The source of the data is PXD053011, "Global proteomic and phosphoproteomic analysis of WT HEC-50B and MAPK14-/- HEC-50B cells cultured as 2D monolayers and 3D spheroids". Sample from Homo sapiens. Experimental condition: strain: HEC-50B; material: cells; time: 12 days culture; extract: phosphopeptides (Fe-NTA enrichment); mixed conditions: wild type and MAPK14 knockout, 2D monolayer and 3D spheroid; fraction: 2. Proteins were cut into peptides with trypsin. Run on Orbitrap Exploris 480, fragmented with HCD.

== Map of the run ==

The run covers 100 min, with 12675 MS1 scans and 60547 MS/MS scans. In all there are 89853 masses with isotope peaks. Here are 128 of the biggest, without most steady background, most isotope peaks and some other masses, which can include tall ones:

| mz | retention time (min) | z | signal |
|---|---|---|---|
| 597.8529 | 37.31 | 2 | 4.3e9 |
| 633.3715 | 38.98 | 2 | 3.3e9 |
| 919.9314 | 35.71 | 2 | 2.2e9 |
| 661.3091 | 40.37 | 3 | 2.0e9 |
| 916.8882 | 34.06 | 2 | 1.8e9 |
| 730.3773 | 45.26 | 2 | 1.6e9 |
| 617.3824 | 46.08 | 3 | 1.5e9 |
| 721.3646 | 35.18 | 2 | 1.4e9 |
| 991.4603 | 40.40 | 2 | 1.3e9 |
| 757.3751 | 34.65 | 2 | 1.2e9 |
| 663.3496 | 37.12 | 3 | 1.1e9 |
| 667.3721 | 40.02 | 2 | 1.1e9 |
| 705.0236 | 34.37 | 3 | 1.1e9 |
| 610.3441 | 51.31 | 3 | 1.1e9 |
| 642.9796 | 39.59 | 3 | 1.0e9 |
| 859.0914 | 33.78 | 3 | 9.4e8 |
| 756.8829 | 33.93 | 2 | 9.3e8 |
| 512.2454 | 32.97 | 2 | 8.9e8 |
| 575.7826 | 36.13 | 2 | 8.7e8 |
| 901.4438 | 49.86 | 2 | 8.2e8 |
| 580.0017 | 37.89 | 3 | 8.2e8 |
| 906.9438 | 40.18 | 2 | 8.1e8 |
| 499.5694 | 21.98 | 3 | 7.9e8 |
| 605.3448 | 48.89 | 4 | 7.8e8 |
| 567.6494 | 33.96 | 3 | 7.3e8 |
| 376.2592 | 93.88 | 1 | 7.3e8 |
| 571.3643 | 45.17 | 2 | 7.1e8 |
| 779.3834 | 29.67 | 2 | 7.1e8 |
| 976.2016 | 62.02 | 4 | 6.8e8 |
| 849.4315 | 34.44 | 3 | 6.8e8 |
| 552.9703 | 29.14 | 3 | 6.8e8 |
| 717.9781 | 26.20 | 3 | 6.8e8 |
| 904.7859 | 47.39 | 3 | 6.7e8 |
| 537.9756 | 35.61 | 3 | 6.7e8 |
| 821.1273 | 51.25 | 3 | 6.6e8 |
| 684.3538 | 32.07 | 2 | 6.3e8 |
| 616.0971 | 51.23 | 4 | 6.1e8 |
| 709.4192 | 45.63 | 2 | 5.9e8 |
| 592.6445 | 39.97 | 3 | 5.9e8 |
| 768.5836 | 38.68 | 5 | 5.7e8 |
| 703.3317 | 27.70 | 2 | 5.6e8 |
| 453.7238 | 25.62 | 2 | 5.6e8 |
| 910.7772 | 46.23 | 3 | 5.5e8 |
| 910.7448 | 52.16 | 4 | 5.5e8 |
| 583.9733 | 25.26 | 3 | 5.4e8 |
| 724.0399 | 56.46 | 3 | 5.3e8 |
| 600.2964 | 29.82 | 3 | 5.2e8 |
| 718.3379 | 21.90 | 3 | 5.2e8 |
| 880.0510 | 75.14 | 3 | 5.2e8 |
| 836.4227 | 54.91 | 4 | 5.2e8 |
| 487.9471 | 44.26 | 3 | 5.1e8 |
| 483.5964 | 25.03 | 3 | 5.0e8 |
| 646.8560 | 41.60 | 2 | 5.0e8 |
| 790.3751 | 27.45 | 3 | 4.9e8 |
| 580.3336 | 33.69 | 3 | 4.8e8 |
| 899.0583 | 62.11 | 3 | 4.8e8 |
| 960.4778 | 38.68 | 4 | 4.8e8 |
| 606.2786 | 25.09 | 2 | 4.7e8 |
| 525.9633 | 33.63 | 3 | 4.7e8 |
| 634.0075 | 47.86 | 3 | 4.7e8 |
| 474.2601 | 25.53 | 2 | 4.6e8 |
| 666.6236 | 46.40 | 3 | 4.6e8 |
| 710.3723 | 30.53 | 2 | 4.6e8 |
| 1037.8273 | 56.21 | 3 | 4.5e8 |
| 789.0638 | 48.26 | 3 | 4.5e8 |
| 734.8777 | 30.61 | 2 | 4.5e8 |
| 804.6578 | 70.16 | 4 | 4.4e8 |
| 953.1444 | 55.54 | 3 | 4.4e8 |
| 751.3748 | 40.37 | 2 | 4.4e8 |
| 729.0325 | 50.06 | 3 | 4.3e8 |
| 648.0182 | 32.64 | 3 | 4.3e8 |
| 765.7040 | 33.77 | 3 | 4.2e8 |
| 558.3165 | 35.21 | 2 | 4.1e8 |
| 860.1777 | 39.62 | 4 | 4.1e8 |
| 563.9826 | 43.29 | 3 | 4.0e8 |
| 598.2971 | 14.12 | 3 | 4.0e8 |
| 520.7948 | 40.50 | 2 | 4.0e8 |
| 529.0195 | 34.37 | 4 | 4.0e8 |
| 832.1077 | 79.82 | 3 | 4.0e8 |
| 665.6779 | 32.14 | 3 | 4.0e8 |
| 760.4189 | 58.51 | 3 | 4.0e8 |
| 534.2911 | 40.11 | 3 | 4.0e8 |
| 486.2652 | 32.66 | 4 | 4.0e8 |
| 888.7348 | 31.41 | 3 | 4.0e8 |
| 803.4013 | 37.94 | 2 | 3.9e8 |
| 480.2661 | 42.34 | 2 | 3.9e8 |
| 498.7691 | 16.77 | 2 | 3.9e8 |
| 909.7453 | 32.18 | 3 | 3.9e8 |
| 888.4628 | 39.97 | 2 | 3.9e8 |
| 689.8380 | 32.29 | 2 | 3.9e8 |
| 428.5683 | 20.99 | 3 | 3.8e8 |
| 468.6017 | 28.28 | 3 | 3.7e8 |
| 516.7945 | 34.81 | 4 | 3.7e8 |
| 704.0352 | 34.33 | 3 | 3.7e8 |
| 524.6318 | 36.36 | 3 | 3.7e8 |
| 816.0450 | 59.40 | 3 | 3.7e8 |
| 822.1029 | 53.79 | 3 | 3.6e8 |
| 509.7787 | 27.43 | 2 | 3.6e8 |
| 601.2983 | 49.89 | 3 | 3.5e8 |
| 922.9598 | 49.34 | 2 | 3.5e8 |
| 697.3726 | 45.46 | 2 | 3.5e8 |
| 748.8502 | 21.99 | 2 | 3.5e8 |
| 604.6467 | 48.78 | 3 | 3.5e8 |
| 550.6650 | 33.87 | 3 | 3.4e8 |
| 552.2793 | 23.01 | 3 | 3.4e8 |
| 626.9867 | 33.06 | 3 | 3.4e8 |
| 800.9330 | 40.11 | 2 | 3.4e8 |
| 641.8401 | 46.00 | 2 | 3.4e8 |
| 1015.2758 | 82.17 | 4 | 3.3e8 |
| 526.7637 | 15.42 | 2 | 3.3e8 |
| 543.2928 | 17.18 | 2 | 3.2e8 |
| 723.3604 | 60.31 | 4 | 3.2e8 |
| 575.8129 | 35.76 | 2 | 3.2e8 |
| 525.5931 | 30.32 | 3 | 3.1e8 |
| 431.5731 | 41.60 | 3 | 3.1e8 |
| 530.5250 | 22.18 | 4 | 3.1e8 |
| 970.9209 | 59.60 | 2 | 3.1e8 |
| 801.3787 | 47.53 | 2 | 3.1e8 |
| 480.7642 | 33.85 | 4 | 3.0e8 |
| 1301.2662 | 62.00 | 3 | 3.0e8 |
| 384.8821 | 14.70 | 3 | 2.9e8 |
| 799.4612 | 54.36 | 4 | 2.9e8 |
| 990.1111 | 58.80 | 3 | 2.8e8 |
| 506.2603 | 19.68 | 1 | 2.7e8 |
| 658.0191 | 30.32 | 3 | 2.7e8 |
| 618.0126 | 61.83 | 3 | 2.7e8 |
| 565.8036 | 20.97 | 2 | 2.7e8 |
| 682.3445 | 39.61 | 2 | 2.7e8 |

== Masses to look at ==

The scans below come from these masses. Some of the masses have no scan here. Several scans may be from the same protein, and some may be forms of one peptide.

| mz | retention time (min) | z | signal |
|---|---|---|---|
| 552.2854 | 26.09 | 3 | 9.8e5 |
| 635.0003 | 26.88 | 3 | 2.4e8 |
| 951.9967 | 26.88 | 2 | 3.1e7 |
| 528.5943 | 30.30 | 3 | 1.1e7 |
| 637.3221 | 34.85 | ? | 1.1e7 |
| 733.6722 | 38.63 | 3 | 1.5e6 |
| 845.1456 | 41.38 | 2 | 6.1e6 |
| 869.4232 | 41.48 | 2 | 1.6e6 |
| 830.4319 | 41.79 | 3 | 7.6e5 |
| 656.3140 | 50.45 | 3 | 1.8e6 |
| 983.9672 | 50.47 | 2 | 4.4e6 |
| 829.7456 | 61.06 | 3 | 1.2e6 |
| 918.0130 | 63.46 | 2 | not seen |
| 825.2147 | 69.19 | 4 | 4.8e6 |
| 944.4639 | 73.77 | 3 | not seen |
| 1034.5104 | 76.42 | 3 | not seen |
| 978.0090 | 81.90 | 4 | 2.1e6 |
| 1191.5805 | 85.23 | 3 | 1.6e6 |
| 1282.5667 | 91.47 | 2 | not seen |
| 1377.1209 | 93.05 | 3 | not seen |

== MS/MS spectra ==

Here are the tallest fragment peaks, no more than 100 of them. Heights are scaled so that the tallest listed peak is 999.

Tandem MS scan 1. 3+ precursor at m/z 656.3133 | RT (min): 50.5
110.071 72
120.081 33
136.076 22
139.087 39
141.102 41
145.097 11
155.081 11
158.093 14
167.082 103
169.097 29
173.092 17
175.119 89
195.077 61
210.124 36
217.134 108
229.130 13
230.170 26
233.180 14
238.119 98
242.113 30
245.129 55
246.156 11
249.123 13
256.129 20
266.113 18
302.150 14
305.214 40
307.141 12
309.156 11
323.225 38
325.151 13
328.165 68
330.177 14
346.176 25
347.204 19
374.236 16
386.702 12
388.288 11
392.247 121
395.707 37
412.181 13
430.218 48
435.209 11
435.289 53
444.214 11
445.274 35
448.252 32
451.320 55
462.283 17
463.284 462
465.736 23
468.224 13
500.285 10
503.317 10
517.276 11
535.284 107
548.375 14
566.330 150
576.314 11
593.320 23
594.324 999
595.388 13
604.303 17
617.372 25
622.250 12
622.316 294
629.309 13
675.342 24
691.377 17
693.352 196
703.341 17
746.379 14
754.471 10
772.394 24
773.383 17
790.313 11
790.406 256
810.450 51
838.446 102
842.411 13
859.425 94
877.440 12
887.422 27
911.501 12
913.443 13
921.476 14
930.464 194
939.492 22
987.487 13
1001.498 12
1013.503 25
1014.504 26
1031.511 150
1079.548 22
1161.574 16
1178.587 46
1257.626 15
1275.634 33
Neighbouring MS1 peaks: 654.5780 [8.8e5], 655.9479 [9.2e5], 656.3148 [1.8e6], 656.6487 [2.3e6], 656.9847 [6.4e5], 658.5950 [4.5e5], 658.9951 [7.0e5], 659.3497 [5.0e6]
Ion assignments: [(175.119, "y1"), (246.156, "y2"), (347.204, "y3"), (448.252, "y4"), (535.284, "y5"), (622.316, "y6"), (693.352, "y7"), (790.406, "y8"), (395.707, "y8++"), (392.247, "b1"), (463.284, "b2"), (594.324, "b3"), (691.377, "b4"), (838.446, "b5"), (939.492, "b6"), (158.093, "y1-NH3"), (229.130, "y2-NH3"), (330.177, "y3-NH3"), (517.276, "y5-H2O"), (604.303, "y6-H2O"), (675.342, "y7-H2O"), (772.394, "y8-H2O"), (773.383, "y8-NH3"), (386.702, "y8-H2O++"), (859.425, "y9-H3PO4"), (430.218, "y9-H3PO4++"), (930.464, "y10-H3PO4"), (465.736, "y10-H3PO4++"), (1031.511, "y11-H3PO4"), (1178.587, "y12-H3PO4"), (1275.634, "y13-H3PO4"), (445.274, "b2-H2O"), (576.314, "b3-H2O"), (921.476, "b6-H2O"), (1079.548, "b8-H3PO4"), (435.289, "a2"), (566.330, "a3"), (810.450, "a5"), (911.501, "a6"), (141.102, "int(PA-CO)"), (145.097, "int(TA-CO)"), (155.081, "int(TA-H2O)"), (169.097, "int(PA)"), (173.092, "int(TA)"), (217.134, "int(PF-CO)"), (238.119, "int(PAS-H2O)"), (245.129, "int(PF)"), (249.123, "int(FT)"), (256.129, "int(PAS)"), (328.165, "int(PFT-H2O)"), (346.176, "int(PFT)"), (120.081, "imm(F)"), (305.214, "intact tag")]
Leading candidate: [+304.2071]-SAMPFTAS[+79.9663]PASSTTAR
Confidence: very high, 99%
From: PDZ and LIM domain protein 1 (PDLIM1, O00151)

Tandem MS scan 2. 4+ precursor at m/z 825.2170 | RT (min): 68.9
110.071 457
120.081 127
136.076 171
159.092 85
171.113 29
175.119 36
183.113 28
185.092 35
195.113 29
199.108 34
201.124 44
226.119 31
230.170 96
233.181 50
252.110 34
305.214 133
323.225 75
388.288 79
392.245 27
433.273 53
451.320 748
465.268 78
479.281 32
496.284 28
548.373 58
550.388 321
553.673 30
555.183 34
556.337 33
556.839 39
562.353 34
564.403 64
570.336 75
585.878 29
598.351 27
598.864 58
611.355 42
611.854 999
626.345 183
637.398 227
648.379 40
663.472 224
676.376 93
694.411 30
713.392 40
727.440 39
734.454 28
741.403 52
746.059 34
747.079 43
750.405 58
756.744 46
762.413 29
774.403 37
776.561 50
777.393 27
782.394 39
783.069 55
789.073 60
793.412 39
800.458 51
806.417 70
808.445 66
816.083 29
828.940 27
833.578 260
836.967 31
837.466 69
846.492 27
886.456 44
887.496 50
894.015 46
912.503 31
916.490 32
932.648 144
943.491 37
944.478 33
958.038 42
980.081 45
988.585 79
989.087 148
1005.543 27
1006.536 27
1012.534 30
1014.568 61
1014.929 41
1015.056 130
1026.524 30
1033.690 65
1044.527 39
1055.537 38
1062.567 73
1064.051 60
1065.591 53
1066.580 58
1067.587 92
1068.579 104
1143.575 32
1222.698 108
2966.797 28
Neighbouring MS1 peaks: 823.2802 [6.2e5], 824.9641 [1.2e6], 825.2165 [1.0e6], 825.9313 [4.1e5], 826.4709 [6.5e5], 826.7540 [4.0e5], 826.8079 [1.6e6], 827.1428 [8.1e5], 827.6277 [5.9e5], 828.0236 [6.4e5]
Ion assignments: [(451.320, "y1"), (550.388, "y2"), (663.472, "y3"), (776.561, "y4"), (833.578, "y5"), (932.648, "y6"), (1033.690, "y7"), (585.878, "y8++"), (988.585, "y17++"), (433.273, "b1"), (676.376, "b3"), (465.268, "b5++"), (570.336, "b7++"), (793.412, "b11++"), (828.940, "b12++"), (1006.536, "b16++"), (980.081, "y17-NH3++"), (912.503, "b5-NH3"), (1222.698, "b8-H3PO4"), (611.854, "b8-H3PO4++"), (836.967, "b14-H3PO4++"), (1014.568, "b17-H3PO4++"), (648.379, "a3"), (171.113, "int(GL)"), (183.113, "int(TV-H2O)"), (195.113, "int(PP)"), (201.124, "int(TV)"), (252.110, "int(NH)"), (110.071, "imm(H)"), (159.092, "imm(W)"), (305.214, "intact tag"), (837.466, "b14-H3PO4++ iso1"), (989.087, "y17++ iso1")]
Leading candidate: [+304.2071]-QGWPRPLT[+79.9663]PPAAGGLQNHTVGIIVK[+304.2071] at M+2
Confidence: high, 95%
From: PHD finger protein 12 (PHF12, Q96QT6)

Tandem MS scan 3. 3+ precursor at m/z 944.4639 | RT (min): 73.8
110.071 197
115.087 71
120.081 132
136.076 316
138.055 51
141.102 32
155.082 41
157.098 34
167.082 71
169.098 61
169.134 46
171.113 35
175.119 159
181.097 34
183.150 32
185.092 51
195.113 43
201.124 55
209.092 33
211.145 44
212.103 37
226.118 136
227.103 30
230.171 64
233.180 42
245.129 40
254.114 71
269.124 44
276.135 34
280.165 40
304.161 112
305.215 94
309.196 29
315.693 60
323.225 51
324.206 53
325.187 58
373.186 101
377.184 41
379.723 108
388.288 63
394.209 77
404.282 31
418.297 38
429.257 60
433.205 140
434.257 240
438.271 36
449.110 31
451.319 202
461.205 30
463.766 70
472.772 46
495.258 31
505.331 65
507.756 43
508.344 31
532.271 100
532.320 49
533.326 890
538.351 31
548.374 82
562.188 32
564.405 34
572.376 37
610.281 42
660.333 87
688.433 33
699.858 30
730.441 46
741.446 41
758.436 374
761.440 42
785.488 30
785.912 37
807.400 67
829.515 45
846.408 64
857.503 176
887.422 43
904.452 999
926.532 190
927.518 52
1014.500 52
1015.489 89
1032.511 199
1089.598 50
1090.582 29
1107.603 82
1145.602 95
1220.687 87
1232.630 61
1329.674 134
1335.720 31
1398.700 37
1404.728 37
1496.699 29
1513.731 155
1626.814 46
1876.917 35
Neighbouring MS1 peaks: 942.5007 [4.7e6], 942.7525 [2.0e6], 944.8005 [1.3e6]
Ion assignments: [(175.119, "y1"), (304.161, "y2"), (433.205, "y3"), (532.271, "y4"), (660.333, "y5"), (807.400, "y6"), (904.452, "y7"), (1032.511, "y8"), (1145.602, "y9"), (1232.630, "y10"), (1329.674, "y11"), (434.257, "b1"), (533.326, "b2"), (758.436, "b4"), (857.503, "b5"), (1107.603, "b7"), (1220.687, "b8"), (1335.720, "b9"), (887.422, "y7-NH3"), (1014.500, "y8-H2O"), (1015.489, "y8-NH3"), (507.756, "y8-H2O++"), (1398.700, "y12-H3PO4"), (699.858, "y12-H3PO4++"), (1513.731, "y13-H3PO4"), (1626.814, "y14-H3PO4"), (1876.917, "y16-H3PO4"), (926.532, "b6-H2O"), (927.518, "b6-NH3"), (1089.598, "b7-H2O"), (1090.582, "b7-NH3"), (1404.728, "b10-H3PO4"), (505.331, "a2"), (730.441, "a4"), (829.515, "a5"), (157.098, "int(PS-CO)"), (167.082, "int(PS-H2O)"), (185.092, "int(PS)"), (201.124, "int(SL)"), (226.118, "int(PQ)"), (245.129, "int(PF)"), (276.135, "int(FQ)"), (325.187, "int(VPQ)"), (373.186, "int(QPF)"), (120.081, "imm(F)"), (136.076, "imm(Y)"), (305.215, "intact tag")]
Leading candidate: [+304.2071]-EVPQVSYLDS[+79.9663]PSLQPFQVEER
Confidence: very high, 99%
From: Zinc finger protein 496 (ZNF496, Q96IT1)

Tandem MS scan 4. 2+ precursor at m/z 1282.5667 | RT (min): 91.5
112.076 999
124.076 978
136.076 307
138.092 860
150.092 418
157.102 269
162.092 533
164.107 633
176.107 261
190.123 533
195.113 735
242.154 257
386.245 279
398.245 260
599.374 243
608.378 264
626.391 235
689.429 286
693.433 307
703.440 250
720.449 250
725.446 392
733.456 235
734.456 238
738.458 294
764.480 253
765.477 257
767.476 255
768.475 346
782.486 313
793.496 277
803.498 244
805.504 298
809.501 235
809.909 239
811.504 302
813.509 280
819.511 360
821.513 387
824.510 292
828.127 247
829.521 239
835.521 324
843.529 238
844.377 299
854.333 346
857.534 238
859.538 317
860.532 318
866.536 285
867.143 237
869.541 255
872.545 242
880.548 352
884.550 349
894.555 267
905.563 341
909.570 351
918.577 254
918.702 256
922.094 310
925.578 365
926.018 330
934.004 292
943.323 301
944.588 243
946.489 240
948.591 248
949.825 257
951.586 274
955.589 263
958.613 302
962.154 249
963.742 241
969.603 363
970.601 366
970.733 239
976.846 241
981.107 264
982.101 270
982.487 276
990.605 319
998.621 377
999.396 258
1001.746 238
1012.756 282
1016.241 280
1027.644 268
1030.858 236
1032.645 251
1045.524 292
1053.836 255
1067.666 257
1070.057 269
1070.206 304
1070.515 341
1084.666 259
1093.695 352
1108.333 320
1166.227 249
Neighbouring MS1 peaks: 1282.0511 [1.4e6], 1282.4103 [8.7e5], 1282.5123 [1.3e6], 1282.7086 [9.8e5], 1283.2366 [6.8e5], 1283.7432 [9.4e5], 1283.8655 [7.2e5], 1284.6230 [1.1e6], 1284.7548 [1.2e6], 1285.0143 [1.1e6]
Ion assignments: none made
Leading candidate: none found

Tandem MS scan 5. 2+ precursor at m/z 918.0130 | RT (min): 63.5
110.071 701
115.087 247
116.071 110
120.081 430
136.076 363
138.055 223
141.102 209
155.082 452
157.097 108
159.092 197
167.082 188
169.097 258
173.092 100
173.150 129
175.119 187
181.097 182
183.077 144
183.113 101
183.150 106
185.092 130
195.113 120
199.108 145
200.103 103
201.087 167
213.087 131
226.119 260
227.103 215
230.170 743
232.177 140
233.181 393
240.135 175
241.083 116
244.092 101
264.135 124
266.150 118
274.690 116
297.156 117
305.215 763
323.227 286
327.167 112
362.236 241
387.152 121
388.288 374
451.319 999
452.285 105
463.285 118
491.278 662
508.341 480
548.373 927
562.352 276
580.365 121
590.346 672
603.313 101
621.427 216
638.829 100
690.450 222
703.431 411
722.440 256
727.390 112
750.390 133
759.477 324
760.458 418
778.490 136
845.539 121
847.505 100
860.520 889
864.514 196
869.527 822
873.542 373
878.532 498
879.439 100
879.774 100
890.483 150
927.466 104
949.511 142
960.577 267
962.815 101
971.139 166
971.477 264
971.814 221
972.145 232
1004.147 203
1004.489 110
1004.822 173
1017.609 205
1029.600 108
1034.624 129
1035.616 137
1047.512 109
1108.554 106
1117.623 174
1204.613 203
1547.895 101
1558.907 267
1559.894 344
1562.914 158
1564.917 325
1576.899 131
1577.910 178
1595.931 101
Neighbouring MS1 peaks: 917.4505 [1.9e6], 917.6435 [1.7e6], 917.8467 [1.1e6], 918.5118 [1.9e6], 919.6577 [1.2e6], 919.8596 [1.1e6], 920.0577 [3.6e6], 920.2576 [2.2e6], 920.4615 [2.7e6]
Ion assignments: [(451.319, "y1"), (508.341, "y2"), (621.427, "y3"), (362.236, "b1"), (491.278, "b2"), (590.346, "b3"), (703.431, "b4"), (760.458, "b5"), (873.542, "b6"), (960.577, "b7"), (690.450, "y4-H3PO4"), (864.514, "y6-H3PO4"), (1034.624, "y8-H3PO4"), (1029.600, "b8-H2O"), (463.285, "a2"), (562.352, "a3"), (845.539, "a6"), (305.215, "intact tag")]
Leading candidate: [+304.2071]-GEVLGLSSS[+79.9663]LGK[+304.2071]
Confidence: moderate, 80%
Alternatives: [+304.2071]-GEVLGLSS[+79.9663]SLGK[+304.2071] - very low, 15%
Too few site-determining ions to place the modification firmly.
From: BLOC-3 complex member HPS4 (HPS4, Q9NQG7)

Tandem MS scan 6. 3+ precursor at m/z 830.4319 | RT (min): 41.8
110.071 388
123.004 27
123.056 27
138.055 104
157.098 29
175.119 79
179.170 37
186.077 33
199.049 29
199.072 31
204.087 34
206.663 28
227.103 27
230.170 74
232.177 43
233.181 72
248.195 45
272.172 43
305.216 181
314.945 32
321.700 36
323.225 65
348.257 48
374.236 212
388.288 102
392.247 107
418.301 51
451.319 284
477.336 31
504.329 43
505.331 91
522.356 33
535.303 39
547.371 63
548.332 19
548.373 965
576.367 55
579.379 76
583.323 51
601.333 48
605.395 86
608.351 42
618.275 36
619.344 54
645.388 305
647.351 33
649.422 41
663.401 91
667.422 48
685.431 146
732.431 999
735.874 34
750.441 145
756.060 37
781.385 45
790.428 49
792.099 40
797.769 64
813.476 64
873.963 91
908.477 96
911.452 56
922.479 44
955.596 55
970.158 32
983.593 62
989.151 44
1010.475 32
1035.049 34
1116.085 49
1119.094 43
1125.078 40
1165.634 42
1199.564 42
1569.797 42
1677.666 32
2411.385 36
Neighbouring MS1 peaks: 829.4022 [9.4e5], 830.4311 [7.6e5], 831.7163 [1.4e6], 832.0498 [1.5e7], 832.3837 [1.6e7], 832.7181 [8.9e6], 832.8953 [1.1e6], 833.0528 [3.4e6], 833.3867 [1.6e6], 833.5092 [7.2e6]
Ion assignments: [(451.319, "y1"), (548.373, "y2"), (685.431, "y3"), (1165.634, "y8"), (583.323, "y8++"), (873.963, "y14++"), (392.247, "b1"), (505.331, "b2"), (576.367, "b3"), (911.452, "b6"), (667.422, "y3-H2O"), (908.477, "y15-H3PO4++"), (645.388, "b4-H3PO4"), (813.476, "b6-H3PO4"), (922.479, "b16-H3PO4++"), (477.336, "a2"), (797.769, "precursor-H3PO4+++"), (110.071, "imm(H)"), (305.216, "intact tag")]
Leading candidate: [+304.2071]-SLAS[+79.9663]PAGLQDGSAQHHPK[+304.2071]
Confidence: very high, 99%
From: BLOC-3 complex member HPS4 (HPS4, Q9NQG7)

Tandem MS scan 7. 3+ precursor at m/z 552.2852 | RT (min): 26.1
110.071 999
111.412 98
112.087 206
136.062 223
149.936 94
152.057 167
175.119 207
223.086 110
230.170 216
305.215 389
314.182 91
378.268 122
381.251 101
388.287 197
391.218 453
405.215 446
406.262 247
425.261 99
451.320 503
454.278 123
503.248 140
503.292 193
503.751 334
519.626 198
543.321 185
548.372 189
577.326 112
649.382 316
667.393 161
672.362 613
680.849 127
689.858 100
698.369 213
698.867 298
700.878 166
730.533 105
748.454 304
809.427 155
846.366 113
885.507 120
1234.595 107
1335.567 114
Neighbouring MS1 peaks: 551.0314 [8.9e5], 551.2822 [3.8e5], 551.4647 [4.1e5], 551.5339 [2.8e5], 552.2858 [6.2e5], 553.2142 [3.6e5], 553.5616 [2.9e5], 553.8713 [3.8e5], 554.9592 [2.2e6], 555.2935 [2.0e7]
Ion assignments: [(451.320, "y1"), (406.262, "b1"), (543.321, "b2"), (672.362, "b3"), (809.427, "b4"), (405.215, "b4++"), (649.382, "y3-H3PO4"), (748.454, "y4-H3PO4"), (885.507, "y5-H3PO4"), (378.268, "a1"), (519.626, "precursor-H3PO4+++"), (110.071, "imm(H)"), (305.215, "intact tag")]
Leading candidate: [+304.2071]-THEHVS[+79.9663]EK[+304.2071]
Confidence: high, 90%
From: Isoform 5 of Calpastatin (CAST, P20810-5)

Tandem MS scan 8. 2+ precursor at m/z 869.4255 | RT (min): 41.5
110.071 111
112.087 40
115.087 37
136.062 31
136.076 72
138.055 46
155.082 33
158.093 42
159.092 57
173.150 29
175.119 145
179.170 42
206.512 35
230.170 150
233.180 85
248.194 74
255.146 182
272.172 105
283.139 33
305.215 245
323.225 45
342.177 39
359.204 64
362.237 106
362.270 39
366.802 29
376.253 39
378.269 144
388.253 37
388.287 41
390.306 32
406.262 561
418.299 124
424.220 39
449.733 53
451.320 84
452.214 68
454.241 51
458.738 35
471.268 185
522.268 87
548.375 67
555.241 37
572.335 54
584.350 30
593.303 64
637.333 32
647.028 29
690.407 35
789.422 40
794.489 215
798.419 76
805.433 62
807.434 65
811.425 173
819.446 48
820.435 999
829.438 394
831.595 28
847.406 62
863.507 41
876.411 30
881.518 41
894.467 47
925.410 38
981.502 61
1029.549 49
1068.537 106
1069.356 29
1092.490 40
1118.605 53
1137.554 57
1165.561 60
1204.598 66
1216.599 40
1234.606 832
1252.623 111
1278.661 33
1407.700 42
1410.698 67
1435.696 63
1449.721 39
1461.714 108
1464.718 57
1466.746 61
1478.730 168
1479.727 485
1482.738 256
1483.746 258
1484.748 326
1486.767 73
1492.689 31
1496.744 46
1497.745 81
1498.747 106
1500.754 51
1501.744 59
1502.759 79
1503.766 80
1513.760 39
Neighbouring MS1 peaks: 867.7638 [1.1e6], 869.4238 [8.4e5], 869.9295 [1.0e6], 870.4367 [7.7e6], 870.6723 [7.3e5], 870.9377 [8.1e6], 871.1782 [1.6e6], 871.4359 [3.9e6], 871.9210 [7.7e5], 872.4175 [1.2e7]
Ion assignments: [(175.119, "y1"), (272.172, "y2"), (359.204, "y3"), (522.268, "y4"), (593.303, "y5"), (807.434, "y7"), (894.467, "y8"), (981.502, "y9"), (1068.537, "y10"), (406.262, "b1"), (158.093, "y1-NH3"), (255.146, "y2-NH3"), (342.177, "y3-NH3"), (789.422, "y7-H2O"), (1137.554, "y11-H3PO4"), (1234.606, "y12-H3PO4"), (572.335, "b3-H3PO4"), (1118.605, "b9-H3PO4"), (378.269, "a1"), (820.435, "precursor-H3PO4++"), (112.087, "imm(R-NH3)"), (136.076, "imm(Y)"), (305.215, "intact tag")]
Leading candidate: [+304.2071]-TPS[+79.9663]SSSTLAYSPR
Confidence: very high, 98%
From: E3 ubiquitin-protein ligase TRAF7 (TRAF7, Q6Q0C0)

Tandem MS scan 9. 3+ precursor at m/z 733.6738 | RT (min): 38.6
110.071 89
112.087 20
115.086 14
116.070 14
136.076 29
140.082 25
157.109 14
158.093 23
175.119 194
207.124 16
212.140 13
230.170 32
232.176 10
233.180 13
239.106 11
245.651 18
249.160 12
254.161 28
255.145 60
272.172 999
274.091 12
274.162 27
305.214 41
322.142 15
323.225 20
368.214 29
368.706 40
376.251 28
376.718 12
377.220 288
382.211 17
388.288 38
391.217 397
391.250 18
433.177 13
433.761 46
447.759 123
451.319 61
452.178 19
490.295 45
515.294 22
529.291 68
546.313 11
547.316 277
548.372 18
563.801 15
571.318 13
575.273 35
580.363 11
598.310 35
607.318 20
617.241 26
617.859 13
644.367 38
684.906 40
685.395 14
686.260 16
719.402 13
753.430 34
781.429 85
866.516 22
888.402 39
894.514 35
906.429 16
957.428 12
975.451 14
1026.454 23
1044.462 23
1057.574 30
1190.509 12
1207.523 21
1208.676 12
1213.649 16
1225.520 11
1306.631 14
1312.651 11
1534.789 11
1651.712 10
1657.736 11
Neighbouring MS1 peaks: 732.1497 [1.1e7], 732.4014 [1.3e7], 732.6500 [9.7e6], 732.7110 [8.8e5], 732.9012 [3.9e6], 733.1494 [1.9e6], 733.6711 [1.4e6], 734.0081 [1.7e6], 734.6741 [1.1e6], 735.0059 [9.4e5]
Ion assignments: [(175.119, "y1"), (272.172, "y2"), (575.273, "y5"), (888.402, "y8"), (376.251, "b1"), (490.295, "b2"), (547.316, "b3"), (644.367, "b4"), (781.429, "b5"), (391.217, "b5++"), (894.514, "b6"), (447.759, "b6++"), (1057.574, "b7"), (529.291, "b7++"), (157.109, "y1-H2O"), (158.093, "y1-NH3"), (254.161, "y2-H2O"), (255.145, "y2-NH3"), (957.428, "y9-H2O"), (1044.462, "y10-H3PO4"), (382.211, "b5-H2O++"), (563.801, "b8-H3PO4++"), (607.318, "b9-H3PO4++"), (753.430, "a5"), (866.516, "a6"), (617.241, "int(PTDSTD)"), (110.071, "imm(H)"), (112.087, "imm(R-NH3)"), (136.076, "imm(Y)"), (305.214, "intact tag")]
Leading candidate: [+304.2071]-ANGPHLYS[+79.9663]SPTDSTDPR
Confidence: high, 85%
Alternatives: [+304.2071]-ANGPHLYSS[+79.9663]PTDSTDPR - very low, 10%
Too few site-determining ions to place the modification firmly.
From: PHD finger protein 12 (PHF12, Q96QT6)

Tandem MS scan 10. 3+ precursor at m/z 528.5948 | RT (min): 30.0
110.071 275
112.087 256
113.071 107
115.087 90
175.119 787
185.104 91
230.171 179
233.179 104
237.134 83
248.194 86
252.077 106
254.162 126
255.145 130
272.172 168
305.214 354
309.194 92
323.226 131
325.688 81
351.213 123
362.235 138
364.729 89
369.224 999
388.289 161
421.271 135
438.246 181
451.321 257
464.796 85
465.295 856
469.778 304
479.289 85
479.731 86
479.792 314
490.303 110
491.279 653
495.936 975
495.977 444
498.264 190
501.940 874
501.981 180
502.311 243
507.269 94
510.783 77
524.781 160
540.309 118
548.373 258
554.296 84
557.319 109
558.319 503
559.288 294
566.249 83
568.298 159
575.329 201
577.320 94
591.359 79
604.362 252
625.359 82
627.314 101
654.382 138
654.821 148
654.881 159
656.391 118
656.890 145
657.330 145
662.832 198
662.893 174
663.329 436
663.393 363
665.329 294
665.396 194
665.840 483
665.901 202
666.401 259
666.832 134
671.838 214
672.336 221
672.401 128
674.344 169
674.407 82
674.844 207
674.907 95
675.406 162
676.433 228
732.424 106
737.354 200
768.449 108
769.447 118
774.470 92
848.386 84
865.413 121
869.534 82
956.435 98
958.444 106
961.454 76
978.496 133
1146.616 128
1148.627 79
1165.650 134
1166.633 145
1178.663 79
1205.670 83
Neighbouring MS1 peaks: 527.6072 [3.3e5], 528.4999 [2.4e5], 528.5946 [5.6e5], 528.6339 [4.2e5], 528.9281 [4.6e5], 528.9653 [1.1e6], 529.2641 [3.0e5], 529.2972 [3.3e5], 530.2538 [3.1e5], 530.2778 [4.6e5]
Ion assignments: [(175.119, "y1"), (272.172, "y2"), (369.224, "y3"), (362.235, "b1"), (491.279, "b2"), (604.362, "b3"), (732.424, "b4"), (524.781, "b6++"), (254.162, "y2-H2O"), (255.145, "y2-NH3"), (351.213, "y3-H2O"), (438.246, "y4-H3PO4"), (498.264, "y8-H3PO4++"), (559.288, "b7-H3PO4++"), (495.936, "precursor-H3PO4+++"), (112.087, "imm(R-NH3)"), (305.214, "intact tag")]
Leading candidate: [+304.2071]-GELQC[+57.0215]RS[+79.9663]PPR
Confidence: very high, 99%
From: TBC1 domain family member 10A (TBC1D10A, Q9BXI6)

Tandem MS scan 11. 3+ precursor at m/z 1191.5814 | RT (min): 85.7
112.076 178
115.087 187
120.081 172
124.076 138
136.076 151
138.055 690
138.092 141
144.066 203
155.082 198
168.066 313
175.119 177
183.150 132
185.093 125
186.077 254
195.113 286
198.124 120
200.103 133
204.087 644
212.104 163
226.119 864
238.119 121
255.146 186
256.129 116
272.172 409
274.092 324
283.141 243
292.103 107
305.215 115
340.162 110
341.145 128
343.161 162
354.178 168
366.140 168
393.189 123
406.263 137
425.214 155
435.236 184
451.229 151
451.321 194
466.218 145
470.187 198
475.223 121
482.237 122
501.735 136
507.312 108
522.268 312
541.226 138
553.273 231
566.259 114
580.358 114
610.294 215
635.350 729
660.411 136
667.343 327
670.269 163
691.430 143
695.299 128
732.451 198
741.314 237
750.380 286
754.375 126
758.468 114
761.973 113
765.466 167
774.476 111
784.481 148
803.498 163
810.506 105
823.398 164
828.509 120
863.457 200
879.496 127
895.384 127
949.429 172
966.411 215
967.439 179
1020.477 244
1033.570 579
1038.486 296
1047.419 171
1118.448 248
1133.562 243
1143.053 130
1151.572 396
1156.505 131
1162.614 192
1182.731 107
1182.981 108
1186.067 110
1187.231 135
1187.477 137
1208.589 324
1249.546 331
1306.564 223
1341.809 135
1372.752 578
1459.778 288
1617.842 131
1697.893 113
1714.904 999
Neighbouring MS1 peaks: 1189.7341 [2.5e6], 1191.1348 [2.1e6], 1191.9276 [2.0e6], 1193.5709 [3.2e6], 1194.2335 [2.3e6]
Ion assignments: [(175.119, "y1"), (272.172, "y2"), (435.236, "y3"), (522.268, "y4"), (635.350, "y5"), (750.380, "y6"), (863.457, "y7"), (1033.570, "y9"), (1162.614, "y10"), (1372.752, "y12"), (1459.778, "y13"), (1617.842, "y15"), (1714.904, "y16"), (406.263, "b1"), (507.312, "b2"), (667.343, "b3"), (754.375, "b4"), (1249.546, "b9"), (1306.564, "b10"), (255.146, "y2-NH3"), (823.398, "b5-H3PO4"), (1047.419, "b7-H2O"), (1038.486, "b8-H3PO4"), (1118.448, "b8-H2O"), (1151.572, "b9-H3PO4"), (1208.589, "b10-H3PO4"), (200.103, "int(AGA)"), (212.104, "int(GPG)"), (226.119, "int(PGA)"), (238.119, "int(PSA-H2O)"), (256.129, "int(PSA)"), (283.141, "int(GPGA)"), (343.161, "int(PSAS)"), (354.178, "int(PGAGA)"), (425.214, "int(PGAGAA)"), (136.076, "imm(Y)"), (305.215, "intact tag")]
Leading candidate: [+304.2071]-TTC[+57.0215]SS[+79.9663]GSALGPGAGAAQPSASPLEGLLDLSYPR
Confidence: high, 85%
Alternatives: [+304.2071]-TTC[+57.0215]SSGS[+79.9663]ALGPGAGAAQPSASPLEGLLDLSYPR - very low, 5%; [+304.2071]-TTC[+57.0215]S[+79.9663]SGSALGPGAGAAQPSASPLEGLLDLSYPR - very low, 5%
Too few site-determining ions to place the modification firmly.
From: CKLF-like MARVEL transmembrane domain-containing protein 7 (CMTM7, Q96FZ5)

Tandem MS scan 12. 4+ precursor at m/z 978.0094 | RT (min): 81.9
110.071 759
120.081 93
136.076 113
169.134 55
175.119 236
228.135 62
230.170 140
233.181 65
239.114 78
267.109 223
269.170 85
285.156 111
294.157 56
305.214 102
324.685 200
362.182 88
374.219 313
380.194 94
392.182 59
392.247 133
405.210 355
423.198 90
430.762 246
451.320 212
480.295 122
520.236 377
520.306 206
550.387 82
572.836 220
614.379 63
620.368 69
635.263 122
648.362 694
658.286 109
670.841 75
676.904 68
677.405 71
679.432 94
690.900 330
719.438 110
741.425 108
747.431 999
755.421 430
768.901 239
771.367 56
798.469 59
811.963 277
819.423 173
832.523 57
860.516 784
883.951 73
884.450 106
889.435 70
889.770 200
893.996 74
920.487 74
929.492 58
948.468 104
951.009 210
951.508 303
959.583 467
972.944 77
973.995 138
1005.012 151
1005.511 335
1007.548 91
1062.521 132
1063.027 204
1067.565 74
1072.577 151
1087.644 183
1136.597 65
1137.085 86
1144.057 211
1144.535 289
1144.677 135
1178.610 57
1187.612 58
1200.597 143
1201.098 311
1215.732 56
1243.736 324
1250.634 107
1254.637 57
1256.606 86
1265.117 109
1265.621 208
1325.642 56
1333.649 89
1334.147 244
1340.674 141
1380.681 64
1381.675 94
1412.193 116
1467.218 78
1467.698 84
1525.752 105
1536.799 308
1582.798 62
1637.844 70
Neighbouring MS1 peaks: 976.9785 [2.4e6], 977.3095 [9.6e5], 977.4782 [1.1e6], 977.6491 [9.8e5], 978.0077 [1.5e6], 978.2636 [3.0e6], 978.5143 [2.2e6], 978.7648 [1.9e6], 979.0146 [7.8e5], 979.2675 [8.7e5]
Ion assignments: [(175.119, "y1"), (405.210, "y3"), (520.236, "y4"), (635.263, "y5"), (1067.565, "y6"), (1340.674, "y8"), (670.841, "y8++"), (1536.799, "y10"), (768.901, "y10++"), (1637.844, "y11"), (819.423, "y11++"), (883.951, "y12++"), (948.468, "y13++"), (1005.012, "y14++"), (1062.521, "y15++"), (1144.057, "y16++"), (1200.597, "y17++"), (1265.117, "y18++"), (1333.649, "y19++"), (889.435, "y19+++"), (392.247, "b1"), (520.306, "b2"), (648.362, "b3"), (747.431, "b4"), (860.516, "b5"), (959.583, "b6"), (1087.644, "b7"), (1243.736, "b9"), (690.900, "b10++"), (755.421, "b11++"), (811.963, "b12++"), (951.009, "b14++"), (1007.548, "b15++"), (1136.597, "b17++"), (1256.606, "y18-NH3++"), (1467.218, "y22-NH3++"), (1178.610, "b18-NH3++"), (620.368, "a3"), (719.438, "a4"), (832.523, "a5"), (1215.732, "a9"), (228.135, "int(QV)"), (239.114, "int(HE-CO)"), (267.109, "int(HE)"), (285.156, "int(VQG)"), (294.157, "int(GVH)"), (362.182, "int(HEL-H2O)"), (380.194, "int(HEL)"), (392.182, "int(LYD)"), (423.198, "int(GVHE)"), (110.071, "imm(H)"), (136.076, "imm(Y)"), (305.214, "intact tag"), (884.450, "y12++ iso1"), (889.770, "y19+++ iso1"), (951.508, "b14++ iso1"), (1005.511, "y14++ iso1"), (1063.027, "y15++ iso1"), (1201.098, "y17++ iso1"), (1265.621, "y18++ iso1"), (1334.147, "y19++ iso1")]
Leading candidate: [+304.2071]-SQQVIVQGVHELYDLEETPVSWK[+304.2071]DDTER
Confidence: very high, 99%
From: Zinc-regulated GTPase metalloprotein activator 1E (ZNG1E, Q5RIA9) (or a close relative)

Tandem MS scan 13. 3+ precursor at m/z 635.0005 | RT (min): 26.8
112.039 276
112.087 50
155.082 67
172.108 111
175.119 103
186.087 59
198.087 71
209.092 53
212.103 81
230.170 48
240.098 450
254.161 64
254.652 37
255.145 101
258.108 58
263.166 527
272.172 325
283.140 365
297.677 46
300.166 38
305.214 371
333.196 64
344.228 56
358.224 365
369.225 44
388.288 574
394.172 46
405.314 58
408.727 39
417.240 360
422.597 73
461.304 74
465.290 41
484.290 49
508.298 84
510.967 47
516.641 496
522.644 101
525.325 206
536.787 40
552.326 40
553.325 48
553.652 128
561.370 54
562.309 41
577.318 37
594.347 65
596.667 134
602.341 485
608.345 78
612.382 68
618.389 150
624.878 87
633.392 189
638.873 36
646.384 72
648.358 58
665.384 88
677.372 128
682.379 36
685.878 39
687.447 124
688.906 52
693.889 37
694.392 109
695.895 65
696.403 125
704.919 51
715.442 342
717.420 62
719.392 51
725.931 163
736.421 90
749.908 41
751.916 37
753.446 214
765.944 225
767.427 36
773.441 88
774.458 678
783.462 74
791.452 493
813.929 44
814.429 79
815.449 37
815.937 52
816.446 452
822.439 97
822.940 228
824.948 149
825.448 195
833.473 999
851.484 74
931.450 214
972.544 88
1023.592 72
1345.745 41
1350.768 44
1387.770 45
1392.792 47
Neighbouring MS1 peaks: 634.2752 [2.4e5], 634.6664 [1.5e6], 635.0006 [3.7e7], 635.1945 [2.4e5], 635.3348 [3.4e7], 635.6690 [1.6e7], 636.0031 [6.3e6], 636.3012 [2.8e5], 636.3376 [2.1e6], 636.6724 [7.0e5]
Ion assignments: [(175.119, "y1"), (272.172, "y2"), (525.325, "y4"), (263.166, "y4++"), (931.450, "y8"), (682.379, "y9++"), (258.108, "b2"), (972.544, "b6"), (254.161, "y2-H2O"), (255.145, "y2-NH3"), (508.298, "y4-NH3"), (254.652, "y4-NH3++"), (594.347, "y5-H3PO4"), (297.677, "y5-H3PO4++"), (665.384, "y6-H3PO4"), (333.196, "y6-H3PO4++"), (736.421, "y7-H3PO4"), (833.473, "y8-H3PO4"), (417.240, "y8-H3PO4++"), (1345.745, "y9-H2O"), (633.392, "y9-H3PO4++"), (725.931, "y11-H3PO4++"), (774.458, "y12-H3PO4++"), (240.098, "b2-H2O"), (394.172, "b4-H2O"), (562.309, "b8-NH3++"), (767.427, "b12-H3PO4++"), (602.341, "precursor-H3PO4+++"), (155.082, "int(PG)"), (186.087, "int(GQ)"), (283.140, "int(QPG)"), (561.370, "int(QK[+304.2071])"), (618.389, "int(GQK[+304.2071])"), (715.442, "int(PGQK[+304.2071])"), (112.087, "imm(R-NH3)"), (305.214, "intact tag")]
Leading candidate: [+42.0106]-SQPGQK[+304.2071]PAAS[+79.9663]PRPR
Confidence: very high, 99%
From: Isoform 5 of Calpastatin (CAST, P20810-5)

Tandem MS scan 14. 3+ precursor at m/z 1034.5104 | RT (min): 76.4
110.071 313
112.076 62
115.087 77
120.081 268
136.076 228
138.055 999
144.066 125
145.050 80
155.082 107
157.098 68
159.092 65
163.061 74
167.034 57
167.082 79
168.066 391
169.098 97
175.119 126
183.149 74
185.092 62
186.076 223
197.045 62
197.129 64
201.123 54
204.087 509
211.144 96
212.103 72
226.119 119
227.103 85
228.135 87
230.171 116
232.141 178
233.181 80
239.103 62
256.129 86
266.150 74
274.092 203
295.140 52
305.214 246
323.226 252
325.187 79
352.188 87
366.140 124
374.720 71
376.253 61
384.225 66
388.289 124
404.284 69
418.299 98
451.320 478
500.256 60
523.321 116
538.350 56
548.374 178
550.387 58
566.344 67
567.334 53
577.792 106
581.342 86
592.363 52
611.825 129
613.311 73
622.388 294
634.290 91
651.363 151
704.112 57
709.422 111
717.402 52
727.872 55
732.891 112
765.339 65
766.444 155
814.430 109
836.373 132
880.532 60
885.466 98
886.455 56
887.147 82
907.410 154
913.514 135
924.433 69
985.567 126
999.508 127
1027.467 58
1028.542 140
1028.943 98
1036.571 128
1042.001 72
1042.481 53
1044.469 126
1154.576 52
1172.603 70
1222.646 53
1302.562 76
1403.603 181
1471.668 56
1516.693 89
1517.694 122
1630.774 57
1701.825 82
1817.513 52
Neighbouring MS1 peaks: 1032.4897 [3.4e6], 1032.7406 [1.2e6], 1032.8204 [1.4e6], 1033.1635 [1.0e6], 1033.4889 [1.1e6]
Ion assignments: [(175.119, "y1"), (232.141, "y2"), (634.290, "y5"), (765.339, "y6"), (836.373, "y7"), (907.410, "y8"), (1044.469, "y9"), (1302.562, "y11"), (1403.603, "y12"), (1516.693, "y13"), (376.253, "b1"), (523.321, "b2"), (622.388, "b3"), (709.422, "b4"), (766.444, "b5"), (913.514, "b6"), (1028.542, "b7"), (1172.603, "b9"), (1154.576, "b9-H2O"), (110.071, "imm(H)"), (120.081, "imm(F)"), (159.092, "imm(W)"), (305.214, "intact tag"), (1517.694, "y13 iso1")]
Leading candidate: [+304.2071]-AFVSGFDGSAGTAIITEEHAAMWTDGR
Confidence: high, 90%
From: Xaa-Pro aminopeptidase 1 (XPNPEP1, Q9NQW7)

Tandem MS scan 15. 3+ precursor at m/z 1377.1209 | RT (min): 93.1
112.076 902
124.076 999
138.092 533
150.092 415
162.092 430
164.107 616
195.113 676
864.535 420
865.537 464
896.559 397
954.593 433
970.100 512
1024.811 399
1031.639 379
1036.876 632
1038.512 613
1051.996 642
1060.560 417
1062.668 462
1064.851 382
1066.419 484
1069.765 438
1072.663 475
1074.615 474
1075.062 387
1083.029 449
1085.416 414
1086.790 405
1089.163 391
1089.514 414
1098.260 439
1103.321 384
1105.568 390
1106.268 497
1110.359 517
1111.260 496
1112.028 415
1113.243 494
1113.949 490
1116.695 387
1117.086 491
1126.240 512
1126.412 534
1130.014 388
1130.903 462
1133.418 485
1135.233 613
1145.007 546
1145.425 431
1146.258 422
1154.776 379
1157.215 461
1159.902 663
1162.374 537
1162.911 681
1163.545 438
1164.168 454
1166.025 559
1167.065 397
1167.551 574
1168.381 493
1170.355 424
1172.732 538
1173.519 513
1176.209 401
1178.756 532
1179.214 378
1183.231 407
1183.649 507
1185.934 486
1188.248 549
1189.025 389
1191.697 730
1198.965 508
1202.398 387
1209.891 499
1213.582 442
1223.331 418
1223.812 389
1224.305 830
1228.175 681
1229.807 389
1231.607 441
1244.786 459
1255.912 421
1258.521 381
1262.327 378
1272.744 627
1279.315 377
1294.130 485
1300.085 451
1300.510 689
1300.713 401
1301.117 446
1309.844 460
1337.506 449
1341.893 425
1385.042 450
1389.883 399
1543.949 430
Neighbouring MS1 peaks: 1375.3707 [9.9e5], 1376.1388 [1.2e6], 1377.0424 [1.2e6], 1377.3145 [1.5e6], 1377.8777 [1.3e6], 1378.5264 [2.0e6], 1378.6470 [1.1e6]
Ion assignments: none made
Leading candidate: unassigned

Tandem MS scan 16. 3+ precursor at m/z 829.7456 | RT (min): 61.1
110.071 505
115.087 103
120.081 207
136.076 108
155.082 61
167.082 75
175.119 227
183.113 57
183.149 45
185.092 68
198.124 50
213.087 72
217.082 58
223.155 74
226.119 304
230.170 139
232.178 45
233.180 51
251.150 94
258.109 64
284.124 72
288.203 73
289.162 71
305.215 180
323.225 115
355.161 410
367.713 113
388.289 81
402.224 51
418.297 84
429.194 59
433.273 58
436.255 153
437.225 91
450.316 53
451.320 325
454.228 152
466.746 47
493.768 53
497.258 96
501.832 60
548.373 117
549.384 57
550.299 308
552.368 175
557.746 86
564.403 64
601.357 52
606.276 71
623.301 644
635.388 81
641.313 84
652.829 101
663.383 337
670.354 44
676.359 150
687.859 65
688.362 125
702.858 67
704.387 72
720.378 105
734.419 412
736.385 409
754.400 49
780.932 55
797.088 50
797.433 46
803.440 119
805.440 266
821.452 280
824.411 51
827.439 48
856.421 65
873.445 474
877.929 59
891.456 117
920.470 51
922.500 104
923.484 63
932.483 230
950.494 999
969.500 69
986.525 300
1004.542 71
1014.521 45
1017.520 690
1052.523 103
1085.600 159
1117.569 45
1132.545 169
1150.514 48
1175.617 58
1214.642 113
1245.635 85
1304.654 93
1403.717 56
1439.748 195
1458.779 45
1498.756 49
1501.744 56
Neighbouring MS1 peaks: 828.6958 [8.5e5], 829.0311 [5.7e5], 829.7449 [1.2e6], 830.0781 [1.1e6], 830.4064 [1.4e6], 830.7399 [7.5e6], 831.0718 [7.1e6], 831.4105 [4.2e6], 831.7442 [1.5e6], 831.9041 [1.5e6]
Ion assignments: [(175.119, "y1"), (289.162, "y2"), (497.258, "y4"), (436.255, "b1"), (550.299, "b2"), (663.383, "b3"), (734.419, "b4"), (821.452, "b5"), (950.494, "b6"), (1304.654, "b9"), (1403.717, "b10"), (827.439, "b12++"), (623.301, "y6-H3PO4"), (736.385, "y7-H3PO4"), (873.445, "y8-H3PO4"), (437.225, "y8-H3PO4++"), (986.525, "y9-H3PO4"), (493.768, "y9-H3PO4++"), (1085.600, "y10-H3PO4"), (1214.642, "y11-H3PO4"), (1439.748, "y13-H3PO4"), (720.378, "y13-H3PO4++"), (920.470, "y17-H3PO4++"), (803.440, "b5-H2O"), (932.483, "b6-H2O"), (635.388, "a3"), (922.500, "a6"), (797.088, "precursor-H3PO4+++"), (198.124, "int(PQ-CO)"), (217.082, "int(SE)"), (223.155, "int(LH-CO)"), (226.119, "int(PQ)"), (251.150, "int(LH)"), (258.109, "int(QE)"), (355.161, "int(EPQ)"), (454.228, "int(PQEV)"), (110.071, "imm(H)"), (305.215, "intact tag")]
Leading candidate: [+304.2071]-MNLASEPQEVLHIGS[+79.9663]AHNR
Confidence: very high, 99%
From: PDZ and LIM domain protein 1 (PDLIM1, O00151)

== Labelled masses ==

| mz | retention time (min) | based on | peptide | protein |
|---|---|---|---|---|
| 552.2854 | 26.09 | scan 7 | [+304.2071]-THEHVS[+79.9663]EK[+304.2071] | CAST |
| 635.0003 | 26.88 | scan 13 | [+42.0106]-SQPGQK[+304.2071]PAAS[+79.9663]PRPR | CAST |
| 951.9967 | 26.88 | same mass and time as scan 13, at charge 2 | [+42.0106]-SQPGQK[+304.2071]PAAS[+79.9663]PRPR | CAST |
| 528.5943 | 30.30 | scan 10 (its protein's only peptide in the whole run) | [+304.2071]-GELQC[+57.0215]RS[+79.9663]PPR | TBC1D10A (rests on one peptide) |
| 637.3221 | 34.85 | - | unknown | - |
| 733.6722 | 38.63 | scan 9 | [+304.2071]-ANGPHLYS[+79.9663]SPTDSTDPR (site uncertain) | PHF12 |
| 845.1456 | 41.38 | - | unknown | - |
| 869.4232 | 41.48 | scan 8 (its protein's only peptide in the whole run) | [+304.2071]-TPS[+79.9663]SSSTLAYSPR | TRAF7 (rests on one peptide) |
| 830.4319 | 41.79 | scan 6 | [+304.2071]-SLAS[+79.9663]PAGLQDGSAQHHPK[+304.2071] | HPS4 |
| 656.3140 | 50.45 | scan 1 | [+304.2071]-SAMPFTAS[+79.9663]PASSTTAR | PDLIM1 |
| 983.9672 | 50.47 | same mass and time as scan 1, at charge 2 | [+304.2071]-SAMPFTAS[+79.9663]PASSTTAR | PDLIM1 |
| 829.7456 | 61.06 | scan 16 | [+304.2071]-MNLASEPQEVLHIGS[+79.9663]AHNR | PDLIM1 |
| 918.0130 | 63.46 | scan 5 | [+304.2071]-GEVLGLSSS[+79.9663]LGK[+304.2071] (site uncertain) | HPS4 |
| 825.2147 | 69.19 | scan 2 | [+304.2071]-QGWPRPLT[+79.9663]PPAAGGLQNHTVGIIVK[+304.2071] at M+2 | PHF12 |
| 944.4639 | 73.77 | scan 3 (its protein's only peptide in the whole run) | [+304.2071]-EVPQVSYLDS[+79.9663]PSLQPFQVEER | ZNF496 (rests on one peptide) |
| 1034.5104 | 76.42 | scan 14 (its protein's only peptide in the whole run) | [+304.2071]-AFVSGFDGSAGTAIITEEHAAMWTDGR | XPNPEP1 (rests on one peptide) |
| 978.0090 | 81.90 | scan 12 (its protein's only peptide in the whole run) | [+304.2071]-SQQVIVQGVHELYDLEETPVSWK[+304.2071]DDTER | ZNG1E (or a close relative) (rests on one peptide) |
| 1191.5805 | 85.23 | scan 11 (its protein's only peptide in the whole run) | [+304.2071]-TTC[+57.0215]SS[+79.9663]GSALGPGAGAAQPSASPLEGLLDLSYPR (site uncertain) | CMTM7 (rests on one peptide) |
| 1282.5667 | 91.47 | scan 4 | unknown | - |
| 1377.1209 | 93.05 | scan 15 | unknown | - |

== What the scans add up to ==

- Scans 1 and 16: 2 peptides of PDZ and LIM domain protein 1 (PDLIM1, O00151). These scans cover residues 104-138 of its 329 residues.
- Scans 2 and 9: 2 peptides of PHD finger protein 12 (PHF12, Q96QT6). These scans cover residues 547-563 and 579-603 of its 1004 residues.
- Scans 5 and 6: 2 peptides of BLOC-3 complex member HPS4 (HPS4, Q9NQG7). These scans cover residues 269-286 and 347-358 of its 708 residues.
- Scans 7 and 13: 2 peptides of Isoform 5 of Calpastatin (CAST, P20810-5). These scans cover residues 2-15 and 23-30 of its 756 residues.